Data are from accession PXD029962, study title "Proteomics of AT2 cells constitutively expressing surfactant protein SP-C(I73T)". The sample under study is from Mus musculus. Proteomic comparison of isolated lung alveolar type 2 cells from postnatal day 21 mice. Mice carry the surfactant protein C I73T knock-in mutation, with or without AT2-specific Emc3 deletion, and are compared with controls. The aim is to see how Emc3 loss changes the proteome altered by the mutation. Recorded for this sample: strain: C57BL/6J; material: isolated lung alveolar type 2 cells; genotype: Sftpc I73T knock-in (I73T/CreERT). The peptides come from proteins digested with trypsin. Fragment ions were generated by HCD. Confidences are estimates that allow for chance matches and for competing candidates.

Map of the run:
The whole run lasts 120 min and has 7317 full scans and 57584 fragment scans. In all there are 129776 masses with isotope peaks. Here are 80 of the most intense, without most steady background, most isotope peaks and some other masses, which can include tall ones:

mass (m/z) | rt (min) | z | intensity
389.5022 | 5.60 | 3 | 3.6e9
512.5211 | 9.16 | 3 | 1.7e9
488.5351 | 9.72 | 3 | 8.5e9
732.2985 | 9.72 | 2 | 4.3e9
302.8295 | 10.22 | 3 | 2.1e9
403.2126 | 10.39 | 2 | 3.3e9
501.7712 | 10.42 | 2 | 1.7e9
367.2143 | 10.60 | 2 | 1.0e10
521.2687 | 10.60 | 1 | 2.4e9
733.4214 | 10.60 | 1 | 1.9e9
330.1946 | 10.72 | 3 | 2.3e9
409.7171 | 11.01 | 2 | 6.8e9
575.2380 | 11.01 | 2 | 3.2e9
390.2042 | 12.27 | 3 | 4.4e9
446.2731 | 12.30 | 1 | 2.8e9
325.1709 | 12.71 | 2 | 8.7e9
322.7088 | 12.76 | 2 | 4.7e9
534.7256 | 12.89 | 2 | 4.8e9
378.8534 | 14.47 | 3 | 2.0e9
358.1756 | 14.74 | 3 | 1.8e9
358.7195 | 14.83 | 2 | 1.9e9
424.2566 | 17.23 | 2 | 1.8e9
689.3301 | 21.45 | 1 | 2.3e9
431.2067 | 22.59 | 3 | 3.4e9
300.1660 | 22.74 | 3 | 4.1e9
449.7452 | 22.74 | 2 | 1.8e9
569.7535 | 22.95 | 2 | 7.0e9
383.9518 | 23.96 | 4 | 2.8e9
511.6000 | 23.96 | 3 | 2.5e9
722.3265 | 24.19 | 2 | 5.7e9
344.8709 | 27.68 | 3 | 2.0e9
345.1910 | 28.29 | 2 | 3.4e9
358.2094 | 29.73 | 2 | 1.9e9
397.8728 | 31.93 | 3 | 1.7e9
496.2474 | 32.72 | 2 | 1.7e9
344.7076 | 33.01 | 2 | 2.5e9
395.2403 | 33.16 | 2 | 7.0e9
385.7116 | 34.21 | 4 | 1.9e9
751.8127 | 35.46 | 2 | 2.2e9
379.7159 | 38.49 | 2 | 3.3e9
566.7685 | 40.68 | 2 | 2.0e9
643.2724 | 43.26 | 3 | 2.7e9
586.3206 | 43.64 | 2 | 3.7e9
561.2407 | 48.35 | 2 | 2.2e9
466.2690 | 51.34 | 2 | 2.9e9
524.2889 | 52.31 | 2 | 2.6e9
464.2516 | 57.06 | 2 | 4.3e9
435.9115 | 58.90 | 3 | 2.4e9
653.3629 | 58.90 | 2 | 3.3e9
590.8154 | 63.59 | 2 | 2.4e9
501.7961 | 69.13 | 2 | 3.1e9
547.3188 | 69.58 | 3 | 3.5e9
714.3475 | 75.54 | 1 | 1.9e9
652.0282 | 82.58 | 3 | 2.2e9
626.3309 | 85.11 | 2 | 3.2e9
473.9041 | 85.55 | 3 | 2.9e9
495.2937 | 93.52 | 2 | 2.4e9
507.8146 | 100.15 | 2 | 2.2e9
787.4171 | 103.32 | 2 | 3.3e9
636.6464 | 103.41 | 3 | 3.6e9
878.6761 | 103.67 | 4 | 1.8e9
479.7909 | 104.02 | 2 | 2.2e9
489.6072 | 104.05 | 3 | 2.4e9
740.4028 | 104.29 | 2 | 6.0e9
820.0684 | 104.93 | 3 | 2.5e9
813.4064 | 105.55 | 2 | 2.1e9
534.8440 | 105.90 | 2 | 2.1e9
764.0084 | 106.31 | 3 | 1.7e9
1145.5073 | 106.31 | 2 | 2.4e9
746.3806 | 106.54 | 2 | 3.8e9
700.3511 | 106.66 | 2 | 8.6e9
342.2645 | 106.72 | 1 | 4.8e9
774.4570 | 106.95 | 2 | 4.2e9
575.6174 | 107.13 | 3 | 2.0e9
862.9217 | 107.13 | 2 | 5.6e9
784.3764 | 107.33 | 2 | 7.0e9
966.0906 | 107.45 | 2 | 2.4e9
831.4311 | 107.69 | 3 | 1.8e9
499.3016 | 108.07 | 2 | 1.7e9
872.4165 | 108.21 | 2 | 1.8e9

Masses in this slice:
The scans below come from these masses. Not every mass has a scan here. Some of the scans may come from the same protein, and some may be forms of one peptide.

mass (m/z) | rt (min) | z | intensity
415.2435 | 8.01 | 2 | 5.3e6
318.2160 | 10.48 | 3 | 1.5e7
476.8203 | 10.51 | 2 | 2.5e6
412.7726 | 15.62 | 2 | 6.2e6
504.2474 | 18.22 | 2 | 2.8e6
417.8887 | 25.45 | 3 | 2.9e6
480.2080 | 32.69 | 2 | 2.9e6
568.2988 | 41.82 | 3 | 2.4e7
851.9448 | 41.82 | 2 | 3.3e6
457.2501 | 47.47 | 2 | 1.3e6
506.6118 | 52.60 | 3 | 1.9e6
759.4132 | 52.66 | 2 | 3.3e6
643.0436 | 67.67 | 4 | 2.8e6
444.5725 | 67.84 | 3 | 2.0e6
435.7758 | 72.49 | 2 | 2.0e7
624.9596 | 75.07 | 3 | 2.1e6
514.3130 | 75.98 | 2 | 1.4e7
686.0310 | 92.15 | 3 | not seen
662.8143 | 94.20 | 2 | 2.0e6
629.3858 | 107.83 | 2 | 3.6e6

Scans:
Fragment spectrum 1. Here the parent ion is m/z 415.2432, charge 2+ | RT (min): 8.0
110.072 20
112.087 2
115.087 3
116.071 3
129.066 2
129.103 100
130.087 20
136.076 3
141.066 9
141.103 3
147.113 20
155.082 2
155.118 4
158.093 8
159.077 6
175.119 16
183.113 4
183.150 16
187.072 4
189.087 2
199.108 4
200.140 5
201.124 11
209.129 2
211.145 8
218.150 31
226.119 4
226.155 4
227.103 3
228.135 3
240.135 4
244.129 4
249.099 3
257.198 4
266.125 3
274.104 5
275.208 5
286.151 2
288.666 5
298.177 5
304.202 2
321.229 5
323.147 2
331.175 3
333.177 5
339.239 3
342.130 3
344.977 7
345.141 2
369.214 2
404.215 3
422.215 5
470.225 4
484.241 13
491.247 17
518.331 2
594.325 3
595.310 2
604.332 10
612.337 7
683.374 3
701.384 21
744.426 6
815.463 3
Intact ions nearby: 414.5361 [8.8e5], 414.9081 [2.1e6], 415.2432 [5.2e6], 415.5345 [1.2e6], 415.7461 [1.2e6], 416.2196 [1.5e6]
Rank 1: KPISADAK - secure
Ions assigned:
| m/z | ion |
|---|---|
| 129.103 | y1-H2O |
| 130.087 | y1-NH3 |
| 147.113 | y1 |
| 200.140 | y2-H2O |
| 201.124 | y2-NH3 |
| 209.129 | b2-NH3 |
| 218.150 | y2 |
| 226.155 | b2 |
| 274.104 | int. SAD |
| 298.177 | int. PIS |
| 321.229 | b3-H2O |
| 333.177 | y3 |
| 339.239 | b3 |
| 345.141 | int. SADA |
| 369.214 | int. PISA |
| 404.215 | y4 |
| 484.241 | int. PISAD |
| 491.247 | y5 |
| 594.325 | b6-H2O |
| 595.310 | b6-NH3 |
| 604.332 | y6 |
| 612.337 | b6 |
| 683.374 | b7 |
| 701.384 | y7 |

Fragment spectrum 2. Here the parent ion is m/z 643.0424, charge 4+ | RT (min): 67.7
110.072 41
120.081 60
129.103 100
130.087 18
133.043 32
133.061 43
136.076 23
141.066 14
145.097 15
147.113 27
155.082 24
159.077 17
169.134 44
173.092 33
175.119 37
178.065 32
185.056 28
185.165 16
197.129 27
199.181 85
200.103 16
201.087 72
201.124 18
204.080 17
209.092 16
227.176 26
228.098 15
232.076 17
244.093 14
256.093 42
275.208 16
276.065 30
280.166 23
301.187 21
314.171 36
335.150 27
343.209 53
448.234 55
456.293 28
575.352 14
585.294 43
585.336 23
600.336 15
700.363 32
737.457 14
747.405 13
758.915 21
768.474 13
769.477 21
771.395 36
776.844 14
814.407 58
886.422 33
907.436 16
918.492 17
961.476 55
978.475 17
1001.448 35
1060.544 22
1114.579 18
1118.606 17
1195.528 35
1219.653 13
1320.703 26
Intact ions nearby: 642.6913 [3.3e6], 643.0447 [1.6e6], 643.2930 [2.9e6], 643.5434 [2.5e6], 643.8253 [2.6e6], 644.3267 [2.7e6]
Rank 1: LLDC[+57.0215]ASGTAQDLEGHDDSVHLC[+57.0215]R - probable
Ions assigned:
| m/z | ion |
|---|---|
| 110.072 | imm H |
| 133.043 | imm C(cam) |
| 175.119 | y1 |
| 199.181 | a2 |
| 227.176 | b2 |
| 335.150 | y2 |
| 448.234 | y3 |
| 585.294 | y4 |
| 771.395 | y6 |
| 776.844 | y13++ |
| 886.422 | y7 |
| 1001.448 | y8 |
| 1195.528 | y10 |
Probably co-isolated: AEIVPVTTTVLDDKGDKK (3+, m/z 643.69): y1 147.113, b2 201.087, y2 275.208, b3 314.171, y5 575.352, y8 918.492, y10 1118.606, y11 1219.653, y12 1320.703

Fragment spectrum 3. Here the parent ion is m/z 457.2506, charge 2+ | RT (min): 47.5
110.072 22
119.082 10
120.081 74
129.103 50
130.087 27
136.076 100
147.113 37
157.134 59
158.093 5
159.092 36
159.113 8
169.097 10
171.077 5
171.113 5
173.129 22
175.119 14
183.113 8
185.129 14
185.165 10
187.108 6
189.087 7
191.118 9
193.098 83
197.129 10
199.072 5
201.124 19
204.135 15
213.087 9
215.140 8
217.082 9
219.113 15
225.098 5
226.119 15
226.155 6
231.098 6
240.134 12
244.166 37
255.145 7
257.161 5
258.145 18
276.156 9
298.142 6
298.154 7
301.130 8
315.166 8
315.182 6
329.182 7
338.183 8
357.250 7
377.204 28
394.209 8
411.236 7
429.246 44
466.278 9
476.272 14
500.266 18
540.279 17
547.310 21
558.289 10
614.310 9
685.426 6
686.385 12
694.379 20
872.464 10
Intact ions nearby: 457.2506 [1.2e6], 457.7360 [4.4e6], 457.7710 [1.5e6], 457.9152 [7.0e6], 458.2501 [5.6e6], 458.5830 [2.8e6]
Rank 1: LSVNPMPR - probable
Ions assigned:
| m/z | ion |
|---|---|
| 158.093 | y1-NH3 |
| 173.129 | a2 |
| 175.119 | y1 |
| 183.113 | b2-H2O |
| 201.124 | b2 |
| 255.145 | y2-NH3 |
| 500.266 | y4 |
| 614.310 | y5 |
Probably co-isolated: ALVSEWKEPQGK (3+, m/z 457.92): y1 147.113, b2 185.129, y2 204.135, y4 429.246, y5 558.289, y6 686.385, y7 872.464

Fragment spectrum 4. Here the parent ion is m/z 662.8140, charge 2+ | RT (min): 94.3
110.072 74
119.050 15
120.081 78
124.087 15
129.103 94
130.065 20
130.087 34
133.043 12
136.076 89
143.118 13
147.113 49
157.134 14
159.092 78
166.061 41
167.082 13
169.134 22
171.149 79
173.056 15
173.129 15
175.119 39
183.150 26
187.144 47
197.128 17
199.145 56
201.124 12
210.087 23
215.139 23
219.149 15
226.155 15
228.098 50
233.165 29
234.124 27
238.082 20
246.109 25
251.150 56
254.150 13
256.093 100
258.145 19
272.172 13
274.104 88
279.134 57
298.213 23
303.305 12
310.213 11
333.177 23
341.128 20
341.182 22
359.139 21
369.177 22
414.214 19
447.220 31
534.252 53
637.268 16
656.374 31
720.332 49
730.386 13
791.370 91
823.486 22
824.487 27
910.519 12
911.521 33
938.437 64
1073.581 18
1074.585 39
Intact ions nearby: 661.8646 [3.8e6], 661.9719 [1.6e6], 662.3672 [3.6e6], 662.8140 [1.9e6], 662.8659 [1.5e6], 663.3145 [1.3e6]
Rank 1: DGTLFAWSNGEK - secure
Ions assigned:
| m/z | ion |
|---|---|
| 120.081 | imm F |
| 129.103 | y1-H2O |
| 130.087 | y1-NH3 |
| 147.113 | y1 |
| 159.092 | imm W |
| 173.056 | b2 |
| 246.109 | a3 |
| 256.093 | b3-H2O |
| 258.145 | y2-H2O |
| 274.104 | b3 |
| 333.177 | y3 |
| 369.177 | b4-H2O |
| 447.220 | y4 |
| 534.252 | b5 |
| 720.332 | y6 |
| 791.370 | b7 |
| 938.437 | y8 |

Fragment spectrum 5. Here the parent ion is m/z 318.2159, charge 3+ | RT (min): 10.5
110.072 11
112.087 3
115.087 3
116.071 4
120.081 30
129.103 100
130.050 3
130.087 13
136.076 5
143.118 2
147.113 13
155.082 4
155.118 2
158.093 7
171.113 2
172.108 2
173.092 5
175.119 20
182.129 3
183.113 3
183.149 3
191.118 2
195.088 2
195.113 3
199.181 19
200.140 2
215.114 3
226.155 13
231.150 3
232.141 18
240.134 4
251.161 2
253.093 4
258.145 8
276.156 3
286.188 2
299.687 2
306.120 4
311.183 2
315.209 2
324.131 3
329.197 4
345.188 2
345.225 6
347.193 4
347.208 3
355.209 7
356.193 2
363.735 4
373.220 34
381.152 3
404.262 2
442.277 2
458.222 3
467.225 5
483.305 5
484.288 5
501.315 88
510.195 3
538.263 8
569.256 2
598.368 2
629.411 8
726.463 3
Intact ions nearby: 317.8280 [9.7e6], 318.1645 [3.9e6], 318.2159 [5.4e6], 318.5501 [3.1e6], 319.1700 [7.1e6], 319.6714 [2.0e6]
Rank 1: ILPKPTRK - secure
Ions assigned:
| m/z | ion |
|---|---|
| 112.087 | imm R-NH3 |
| 129.103 | y1-H2O |
| 130.087 | y1-NH3 |
| 147.113 | y1 |
| 199.181 | a2 |
| 251.161 | y4++ |
| 286.188 | y2-NH3 |
| 315.209 | y5++ |
| 355.209 | int. PTR |
| 363.735 | y6++ |
| 404.262 | y3 |
| 483.305 | y4-H2O |
| 484.288 | y4-NH3 |
| 501.315 | y4 |
| 629.411 | y5 |
| 726.463 | y6 |
Probably co-isolated: ADHGEPIGR (3+, m/z 317.83): y1 175.119, y2 232.141, b3 324.131, y3 345.225, b4 381.152, y4 442.277, b5 510.195

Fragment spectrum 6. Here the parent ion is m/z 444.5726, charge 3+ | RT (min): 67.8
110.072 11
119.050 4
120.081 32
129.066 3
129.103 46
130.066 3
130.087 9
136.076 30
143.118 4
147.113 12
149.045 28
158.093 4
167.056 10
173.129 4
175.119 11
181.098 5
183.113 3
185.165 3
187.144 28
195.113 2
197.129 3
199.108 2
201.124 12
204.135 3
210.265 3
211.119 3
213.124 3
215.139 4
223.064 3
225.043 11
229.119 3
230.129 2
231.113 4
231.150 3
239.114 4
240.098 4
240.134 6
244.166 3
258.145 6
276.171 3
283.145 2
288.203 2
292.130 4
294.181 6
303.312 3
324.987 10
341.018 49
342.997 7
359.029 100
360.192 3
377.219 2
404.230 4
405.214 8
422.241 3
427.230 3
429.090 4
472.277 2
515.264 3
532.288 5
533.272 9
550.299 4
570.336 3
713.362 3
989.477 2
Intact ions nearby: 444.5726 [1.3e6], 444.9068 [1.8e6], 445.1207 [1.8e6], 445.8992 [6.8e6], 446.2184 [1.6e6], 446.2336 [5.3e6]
Rank 1: TIKEFYQQFK - secure
Ions assigned:
| m/z | ion |
|---|---|
| 120.081 | imm F |
| 129.103 | y1-H2O |
| 130.087 | y1-NH3 |
| 136.076 | imm Y |
| 147.113 | y1 |
| 187.144 | a2 |
| 197.129 | b2-H2O |
| 215.139 | b2 |
| 276.171 | y2-H2O |
| 294.181 | y2 |
| 404.230 | y3-H2O |
| 405.214 | y3-NH3 |
| 422.241 | y3 |
| 472.277 | b4 |
| 532.288 | y4-H2O |
| 533.272 | y4-NH3 |
| 550.299 | y4 |
| 713.362 | y5 |
| 989.477 | y7 |

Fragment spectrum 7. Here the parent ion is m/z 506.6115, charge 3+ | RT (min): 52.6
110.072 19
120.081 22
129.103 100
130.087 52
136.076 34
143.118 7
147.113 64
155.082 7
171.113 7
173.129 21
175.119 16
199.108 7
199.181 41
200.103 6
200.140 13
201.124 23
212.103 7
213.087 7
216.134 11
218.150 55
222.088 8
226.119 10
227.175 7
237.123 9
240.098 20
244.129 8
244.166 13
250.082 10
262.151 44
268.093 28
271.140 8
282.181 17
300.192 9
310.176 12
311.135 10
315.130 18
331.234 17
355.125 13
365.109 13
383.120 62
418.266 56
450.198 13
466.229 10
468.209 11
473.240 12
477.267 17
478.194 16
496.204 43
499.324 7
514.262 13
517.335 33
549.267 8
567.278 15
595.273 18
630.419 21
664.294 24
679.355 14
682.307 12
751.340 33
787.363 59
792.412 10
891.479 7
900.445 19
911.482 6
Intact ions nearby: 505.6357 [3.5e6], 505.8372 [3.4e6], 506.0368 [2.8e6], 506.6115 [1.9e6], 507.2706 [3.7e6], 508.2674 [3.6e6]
Rank 1: DKAQAIVDSISKDK - probable
Ions assigned:
| m/z | ion |
|---|---|
| 129.103 | y1-H2O |
| 130.087 | y1-NH3 |
| 147.113 | y1 |
| 216.134 | a2 |
| 226.119 | b2-H2O |
| 244.129 | b2 |
| 477.267 | y4 |
| 514.262 | b5 |
| 792.412 | y7 |
| 891.479 | y8 |

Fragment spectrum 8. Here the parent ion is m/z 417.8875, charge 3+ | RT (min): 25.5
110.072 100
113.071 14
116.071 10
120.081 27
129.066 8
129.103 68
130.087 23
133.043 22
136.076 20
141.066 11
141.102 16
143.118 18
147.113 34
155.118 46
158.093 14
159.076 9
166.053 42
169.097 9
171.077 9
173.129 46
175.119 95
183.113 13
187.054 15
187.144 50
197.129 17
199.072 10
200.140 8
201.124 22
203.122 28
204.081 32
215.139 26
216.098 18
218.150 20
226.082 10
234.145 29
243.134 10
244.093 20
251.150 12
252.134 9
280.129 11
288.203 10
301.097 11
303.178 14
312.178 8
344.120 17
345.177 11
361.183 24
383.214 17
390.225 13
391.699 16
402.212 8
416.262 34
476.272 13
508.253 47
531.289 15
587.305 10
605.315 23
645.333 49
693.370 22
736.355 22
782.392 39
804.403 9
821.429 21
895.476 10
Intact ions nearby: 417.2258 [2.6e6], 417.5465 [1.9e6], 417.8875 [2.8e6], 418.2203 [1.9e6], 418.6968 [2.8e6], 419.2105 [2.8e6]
Rank 1: INELHNDLQR - secure
Ions assigned:
| m/z | ion |
|---|---|
| 110.072 | imm H |
| 158.093 | y1-NH3 |
| 175.119 | y1 |
| 200.140 | a2 |
| 303.178 | y2 |
| 361.183 | b6++ |
| 391.699 | y6++ |
| 416.262 | y3 |
| 531.289 | y4 |
| 645.333 | y5 |
| 782.392 | y6 |
| 895.476 | y7 |

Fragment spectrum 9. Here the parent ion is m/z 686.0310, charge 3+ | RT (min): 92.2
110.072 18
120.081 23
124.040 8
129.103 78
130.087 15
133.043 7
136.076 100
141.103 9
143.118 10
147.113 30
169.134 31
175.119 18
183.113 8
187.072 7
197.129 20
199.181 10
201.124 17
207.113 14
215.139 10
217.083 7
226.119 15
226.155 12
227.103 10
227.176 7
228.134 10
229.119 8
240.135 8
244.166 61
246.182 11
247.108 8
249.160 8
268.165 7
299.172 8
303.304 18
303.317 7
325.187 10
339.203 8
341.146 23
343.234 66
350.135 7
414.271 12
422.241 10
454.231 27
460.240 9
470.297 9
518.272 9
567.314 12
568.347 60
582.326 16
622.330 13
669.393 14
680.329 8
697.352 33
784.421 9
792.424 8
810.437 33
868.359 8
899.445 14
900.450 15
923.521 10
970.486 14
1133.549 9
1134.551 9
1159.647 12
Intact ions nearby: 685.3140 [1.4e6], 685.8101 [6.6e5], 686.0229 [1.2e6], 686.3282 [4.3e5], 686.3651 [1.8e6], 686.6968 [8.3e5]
Rank 1: DLKPENILYADDTPGAPVK - probable
Ions assigned:
| m/z | ion |
|---|---|
| 129.103 | y1-H2O |
| 130.087 | y1-NH3 |
| 136.076 | imm Y |
| 147.113 | y1 |
| 169.134 | int. PV-CO |
| 187.072 | int. AD |
| 197.129 | int. PV |
| 199.181 | int. IL-CO |
| 201.124 | a2 |
| 217.083 | int. DT |
| 226.119 | int. PGA |
| 226.155 | int. KP |
| 227.103 | int. PE |
| 227.176 | int. IL |
| 228.134 | int. NI |
| 229.119 | b2 |
| 246.182 | y2 |
| 268.165 | int. APV |
| 325.187 | int. GAPV |
| 339.203 | b3-H2O |
| 341.146 | int. PEN |
| 343.234 | y3 |
| 350.135 | int. YAD |
| 414.271 | y4 |
| 422.241 | int. PGAPV |
| 454.231 | int. PENI |
| 567.314 | int. PENIL |
| 568.347 | y6 |
| 669.393 | y7 |
| 680.329 | b6-NH3 |
| 697.352 | b6 |
| 784.421 | y8 |
| 792.424 | b7-H2O |
| 810.437 | b7 |
| 899.445 | y9 |
| 900.450 | y9 iso1 |
| 923.521 | b8 |
| 970.486 | y10 |
| 1133.549 | y11 |
| 1134.551 | y11 iso1 |

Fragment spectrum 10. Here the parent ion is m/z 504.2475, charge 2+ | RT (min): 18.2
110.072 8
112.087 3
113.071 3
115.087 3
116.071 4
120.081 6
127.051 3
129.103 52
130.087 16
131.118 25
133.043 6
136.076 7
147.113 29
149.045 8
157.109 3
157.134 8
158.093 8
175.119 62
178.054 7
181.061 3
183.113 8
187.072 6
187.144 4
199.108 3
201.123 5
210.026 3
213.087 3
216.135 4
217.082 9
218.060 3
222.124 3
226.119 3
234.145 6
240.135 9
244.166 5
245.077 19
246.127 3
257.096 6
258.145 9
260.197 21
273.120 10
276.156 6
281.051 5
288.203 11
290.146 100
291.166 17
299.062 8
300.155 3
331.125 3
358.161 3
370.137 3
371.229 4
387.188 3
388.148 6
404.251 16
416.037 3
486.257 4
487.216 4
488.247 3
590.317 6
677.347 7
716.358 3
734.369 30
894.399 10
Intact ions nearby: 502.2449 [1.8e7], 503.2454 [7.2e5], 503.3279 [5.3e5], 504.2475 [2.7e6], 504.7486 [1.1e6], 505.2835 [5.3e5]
Rank 1: LC[+57.0215]GSGELGSK - secure
Ions assigned:
| m/z | ion |
|---|---|
| 129.103 | y1-H2O |
| 130.087 | y1-NH3 |
| 133.043 | imm C(cam) |
| 147.113 | y1 |
| 216.135 | y2-H2O |
| 234.145 | y2 |
| 246.127 | a2 |
| 258.145 | y5-H2O++ |
| 291.166 | y3 |
| 300.155 | int. GEL |
| 331.125 | int. GSGE |
| 387.188 | int. SGEL |
| 404.251 | y4 |
| 590.317 | y6 |
| 677.347 | y7 |
| 716.358 | y8-H2O |
| 734.369 | y8 |
| 894.399 | y9 |

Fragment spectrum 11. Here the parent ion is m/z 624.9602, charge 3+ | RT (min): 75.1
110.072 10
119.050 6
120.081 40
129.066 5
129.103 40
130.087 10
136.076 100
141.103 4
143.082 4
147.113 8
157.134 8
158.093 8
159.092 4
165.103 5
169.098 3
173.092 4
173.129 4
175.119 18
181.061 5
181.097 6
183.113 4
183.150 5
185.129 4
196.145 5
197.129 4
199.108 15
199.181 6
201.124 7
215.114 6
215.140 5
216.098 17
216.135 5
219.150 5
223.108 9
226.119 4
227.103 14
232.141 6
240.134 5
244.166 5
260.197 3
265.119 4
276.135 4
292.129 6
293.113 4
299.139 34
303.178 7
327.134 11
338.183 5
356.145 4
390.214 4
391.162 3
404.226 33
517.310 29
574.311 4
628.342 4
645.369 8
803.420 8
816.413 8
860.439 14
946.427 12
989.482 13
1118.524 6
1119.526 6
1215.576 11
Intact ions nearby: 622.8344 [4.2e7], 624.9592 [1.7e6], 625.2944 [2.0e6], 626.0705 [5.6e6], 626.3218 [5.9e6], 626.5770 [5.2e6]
Rank 1: YYLSMPEEGGATHVYR - secure
Ions assigned:
| m/z | ion |
|---|---|
| 110.072 | imm H |
| 136.076 | imm Y |
| 158.093 | y1-NH3 |
| 175.119 | y1 |
| 299.139 | a2 |
| 327.134 | b2 |
| 338.183 | y2 |
| 356.145 | int. PEE |
| 574.311 | y4 |
| 803.420 | y7 |
| 860.439 | y8 |
| 989.482 | y9 |
| 1118.524 | y10 |
| 1119.526 | y10 iso1 |
| 1215.576 | y11 |

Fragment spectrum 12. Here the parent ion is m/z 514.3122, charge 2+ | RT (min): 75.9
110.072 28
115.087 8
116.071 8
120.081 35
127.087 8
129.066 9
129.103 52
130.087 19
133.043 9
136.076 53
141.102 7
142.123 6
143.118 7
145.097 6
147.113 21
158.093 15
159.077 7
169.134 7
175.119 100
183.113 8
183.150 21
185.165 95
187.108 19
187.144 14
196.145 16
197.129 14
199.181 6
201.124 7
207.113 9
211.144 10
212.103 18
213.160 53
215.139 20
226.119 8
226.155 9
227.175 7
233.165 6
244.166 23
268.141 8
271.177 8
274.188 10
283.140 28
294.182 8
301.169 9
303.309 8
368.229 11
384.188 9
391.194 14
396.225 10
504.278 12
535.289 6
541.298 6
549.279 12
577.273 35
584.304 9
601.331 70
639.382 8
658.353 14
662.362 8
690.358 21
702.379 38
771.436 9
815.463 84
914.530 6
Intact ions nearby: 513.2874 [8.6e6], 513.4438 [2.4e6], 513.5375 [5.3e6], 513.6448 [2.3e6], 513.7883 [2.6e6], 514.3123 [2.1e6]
Rank 1: LVITPLTDR - secure
Ions assigned:
| m/z | ion |
|---|---|
| 158.093 | y1-NH3 |
| 175.119 | y1 |
| 183.150 | int. PL-CO |
| 185.165 | a2 |
| 187.144 | int. IT-CO |
| 197.129 | int. IT-H2O |
| 211.144 | int. PL |
| 213.160 | b2 |
| 215.139 | int. IT |
| 301.169 | y5++ |
| 391.194 | y3 |
| 504.278 | y4 |
| 584.304 | y5-NH3 |
| 601.331 | y5 |
| 702.379 | y6 |
| 815.463 | y7 |
| 914.530 | y8 |

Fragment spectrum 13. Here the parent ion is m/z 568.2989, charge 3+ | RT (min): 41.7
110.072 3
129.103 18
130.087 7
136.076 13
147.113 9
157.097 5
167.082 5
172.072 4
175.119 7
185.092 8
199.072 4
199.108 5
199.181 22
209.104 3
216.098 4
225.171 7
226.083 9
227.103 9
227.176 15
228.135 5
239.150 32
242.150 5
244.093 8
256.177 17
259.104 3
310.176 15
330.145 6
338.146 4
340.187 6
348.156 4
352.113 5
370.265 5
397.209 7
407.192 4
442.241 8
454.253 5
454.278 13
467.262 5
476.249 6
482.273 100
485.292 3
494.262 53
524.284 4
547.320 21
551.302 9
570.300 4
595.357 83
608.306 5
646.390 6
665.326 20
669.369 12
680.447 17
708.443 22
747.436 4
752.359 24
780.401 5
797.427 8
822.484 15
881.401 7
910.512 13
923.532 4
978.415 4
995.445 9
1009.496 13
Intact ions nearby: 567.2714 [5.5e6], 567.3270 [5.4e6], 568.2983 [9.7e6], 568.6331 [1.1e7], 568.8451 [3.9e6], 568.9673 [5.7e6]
Rank 1: VRPEIINESGNPSYK - secure
Ions assigned:
| m/z | ion |
|---|---|
| 129.103 | y1-H2O |
| 130.087 | y1-NH3 |
| 136.076 | imm Y |
| 147.113 | y1 |
| 157.097 | int. PS-CO |
| 167.082 | int. PS-H2O |
| 172.072 | int. GN |
| 185.092 | int. PS |
| 199.108 | y3++ |
| 199.181 | int. II-CO |
| 216.098 | int. NE-CO |
| 226.083 | int. NE-H2O |
| 227.103 | int. PE |
| 227.176 | int. II |
| 228.135 | int. IN |
| 239.150 | b2-NH3 |
| 244.093 | int. NE |
| 256.177 | b2 |
| 259.104 | int. SGN |
| 310.176 | y2 |
| 330.145 | int. PSY-H2O |
| 340.187 | int. PEI |
| 348.156 | int. PSY |
| 397.209 | y3 |
| 454.278 | a4 |
| 467.262 | b8-H2O++ |
| 476.249 | y4-H2O |
| 482.273 | b4 |
| 494.262 | y4 |
| 595.357 | b5 |
| 608.306 | y5 |
| 665.326 | y6 |
| 680.447 | a6 |
| 708.443 | b6 |
| 752.359 | y7 |
| 822.484 | b7 |
| 881.401 | y8 |
| 978.415 | y9-NH3 |
| 995.445 | y9 |

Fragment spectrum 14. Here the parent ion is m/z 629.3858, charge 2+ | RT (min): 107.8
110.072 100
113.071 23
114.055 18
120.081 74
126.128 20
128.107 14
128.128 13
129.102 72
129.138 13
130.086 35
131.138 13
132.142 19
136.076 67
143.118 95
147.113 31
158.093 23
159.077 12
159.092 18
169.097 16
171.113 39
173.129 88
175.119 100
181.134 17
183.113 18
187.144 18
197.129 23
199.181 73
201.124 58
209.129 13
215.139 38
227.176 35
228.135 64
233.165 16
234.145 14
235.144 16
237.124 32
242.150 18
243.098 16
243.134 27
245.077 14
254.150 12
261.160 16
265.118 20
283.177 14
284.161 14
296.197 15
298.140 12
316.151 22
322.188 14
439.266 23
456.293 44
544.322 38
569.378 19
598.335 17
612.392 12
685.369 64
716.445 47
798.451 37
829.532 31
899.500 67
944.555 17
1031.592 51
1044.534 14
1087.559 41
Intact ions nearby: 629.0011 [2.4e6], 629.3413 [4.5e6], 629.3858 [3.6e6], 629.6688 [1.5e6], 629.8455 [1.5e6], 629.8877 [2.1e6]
Rank 1: LLSDIFIPALR - secure
Ions assigned:
| m/z | ion |
|---|---|
| 120.081 | imm F |
| 158.093 | y1-NH3 |
| 175.119 | y1 |
| 199.181 | a2 |
| 227.176 | b2 |
| 296.197 | b3-H2O |
| 298.140 | int. LSD-H2O |
| 316.151 | int. LSD |
| 439.266 | y4-NH3 |
| 456.293 | y4 |
| 569.378 | y5 |
| 716.445 | y6 |
| 829.532 | y7 |
| 944.555 | y8 |
| 1031.592 | y9 |

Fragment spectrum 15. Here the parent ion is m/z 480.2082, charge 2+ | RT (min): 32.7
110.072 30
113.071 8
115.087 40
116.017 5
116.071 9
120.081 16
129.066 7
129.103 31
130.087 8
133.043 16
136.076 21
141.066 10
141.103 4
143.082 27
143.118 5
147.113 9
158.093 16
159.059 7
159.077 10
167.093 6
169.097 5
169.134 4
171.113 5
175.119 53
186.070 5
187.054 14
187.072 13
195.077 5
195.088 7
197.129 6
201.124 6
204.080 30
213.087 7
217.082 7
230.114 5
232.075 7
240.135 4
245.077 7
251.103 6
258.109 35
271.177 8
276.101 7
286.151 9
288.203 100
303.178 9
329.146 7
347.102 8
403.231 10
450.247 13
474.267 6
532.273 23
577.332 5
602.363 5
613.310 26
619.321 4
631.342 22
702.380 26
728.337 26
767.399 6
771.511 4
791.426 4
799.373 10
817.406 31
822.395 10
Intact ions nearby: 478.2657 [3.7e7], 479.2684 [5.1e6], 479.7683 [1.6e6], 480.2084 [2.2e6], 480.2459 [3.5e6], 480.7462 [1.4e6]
Rank 1: C[+57.0215]ADYFQR - secure
Ions assigned:
| m/z | ion |
|---|---|
| 120.081 | imm F |
| 133.043 | a1 |
| 136.076 | imm Y |
| 158.093 | y1-NH3 |
| 175.119 | y1 |
| 204.080 | a2 |
| 232.075 | b2 |
| 286.151 | y2-NH3 |
| 303.178 | y2 |
| 347.102 | b3 |
| 450.247 | y3 |
| 613.310 | y4 |
| 728.337 | y5 |
| 799.373 | y6 |
Probably co-isolated: AADAVEDLR (2+, m/z 480.25): b2 143.082, b3 258.109, y2 288.203, b4 329.146, y3 403.231, y4 532.273, y5 631.342, y6 702.380, y7 817.406

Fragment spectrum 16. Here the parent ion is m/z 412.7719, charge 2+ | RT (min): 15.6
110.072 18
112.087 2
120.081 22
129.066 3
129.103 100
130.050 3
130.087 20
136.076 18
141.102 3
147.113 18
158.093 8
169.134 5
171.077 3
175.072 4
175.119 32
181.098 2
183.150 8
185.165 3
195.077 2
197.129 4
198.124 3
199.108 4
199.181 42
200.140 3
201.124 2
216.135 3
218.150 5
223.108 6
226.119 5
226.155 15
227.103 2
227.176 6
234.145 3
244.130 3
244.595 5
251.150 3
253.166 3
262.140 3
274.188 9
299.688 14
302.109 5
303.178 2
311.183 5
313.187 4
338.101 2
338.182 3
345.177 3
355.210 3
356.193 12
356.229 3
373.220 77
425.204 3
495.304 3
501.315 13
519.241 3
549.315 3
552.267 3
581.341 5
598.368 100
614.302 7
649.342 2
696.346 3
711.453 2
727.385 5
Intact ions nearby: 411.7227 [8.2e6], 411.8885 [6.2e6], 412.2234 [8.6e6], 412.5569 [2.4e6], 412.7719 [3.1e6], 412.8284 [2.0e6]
Compared with scan 5, the neutral mass is about 128.10 Da lighter. Moved by the same mass, divided by the ion's charge: scan 5's y4 to 373.220 (y3 here), y5 to 501.315 (y4 here), y6 to 598.368 (y5 here), y6++ to 299.688 (y5++ here).
Rank 1: ILPKPTR - probable
Ions assigned:
| m/z | ion |
|---|---|
| 112.087 | imm R-NH3 |
| 158.093 | y1-NH3 |
| 175.119 | y1 |
| 181.098 | int. PT-H2O |
| 199.108 | int. PT |
| 199.181 | a2 |
| 218.150 | b4-NH3++ |
| 226.155 | int. PK |
| 227.176 | b2 |
| 299.688 | y5++ |
| 355.210 | y3-H2O |
| 356.193 | y3-NH3 |
| 356.229 | y6++ |
| 373.220 | y3 |
| 501.315 | y4 |
| 581.341 | y5-NH3 |
| 598.368 | y5 |
| 711.453 | y6 |

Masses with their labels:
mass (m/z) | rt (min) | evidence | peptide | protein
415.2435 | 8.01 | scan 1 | KPISADAK | Fhl1
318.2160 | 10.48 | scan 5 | ILPKPTRK | Rps7
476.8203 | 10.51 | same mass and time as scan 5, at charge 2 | ILPKPTRK | Rps7
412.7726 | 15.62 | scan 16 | ILPKPTR | Rps7
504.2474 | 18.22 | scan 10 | LC[+57.0215]GSGELGSK | Abcc3
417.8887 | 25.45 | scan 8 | INELHNDLQR | Dnah5
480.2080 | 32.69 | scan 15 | C[+57.0215]ADYFQR | Dnah5
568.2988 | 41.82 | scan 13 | VRPEIINESGNPSYK | Txndc12
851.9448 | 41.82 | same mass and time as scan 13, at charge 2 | VRPEIINESGNPSYK | Txndc12
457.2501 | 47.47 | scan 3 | LSVNPMPR | Wdr90
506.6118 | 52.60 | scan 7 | DKAQAIVDSISKDK | Dnah5
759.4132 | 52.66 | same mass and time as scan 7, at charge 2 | DKAQAIVDSISKDK | Dnah5
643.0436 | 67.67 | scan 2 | LLDC[+57.0215]ASGTAQDLEGHDDSVHLC[+57.0215]R | Wdr90
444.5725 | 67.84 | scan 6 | TIKEFYQQFK | Cyp39a1
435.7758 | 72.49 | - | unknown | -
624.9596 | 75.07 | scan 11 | YYLSMPEEGGATHVYR | Akip1
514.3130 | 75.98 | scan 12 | LVITPLTDR | Dnah5 (or a close relative)
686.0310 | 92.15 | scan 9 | DLKPENILYADDTPGAPVK | Rps6ka4
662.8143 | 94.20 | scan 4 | DGTLFAWSNGEK | Eif2a
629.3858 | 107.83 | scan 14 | LLSDIFIPALR | Dnah5

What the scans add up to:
- Scans 2 and 3: 2 peptides of WD repeat-containing protein 90 (Wdr90, Q6ZPG2). These scans cover residues 256-263 and 1828-1850 of its 1874 residues.
- Scans 5 and 16: 2 peptides of Small ribosomal subunit protein eS7 (Rps7, P62082). These scans cover residues 100-107 of its 194 residues.
- Scans 7, 8, 12, 14 and 15: 5 peptides of Dynein axonemal heavy chain 5 (Dnah5, Q8VHE6). These scans cover residues 167-177, 544-553, 1950-1958, 3157-3163 and 3261-3274 of its 4621 residues. 1 of the peptides could also come from a close relative.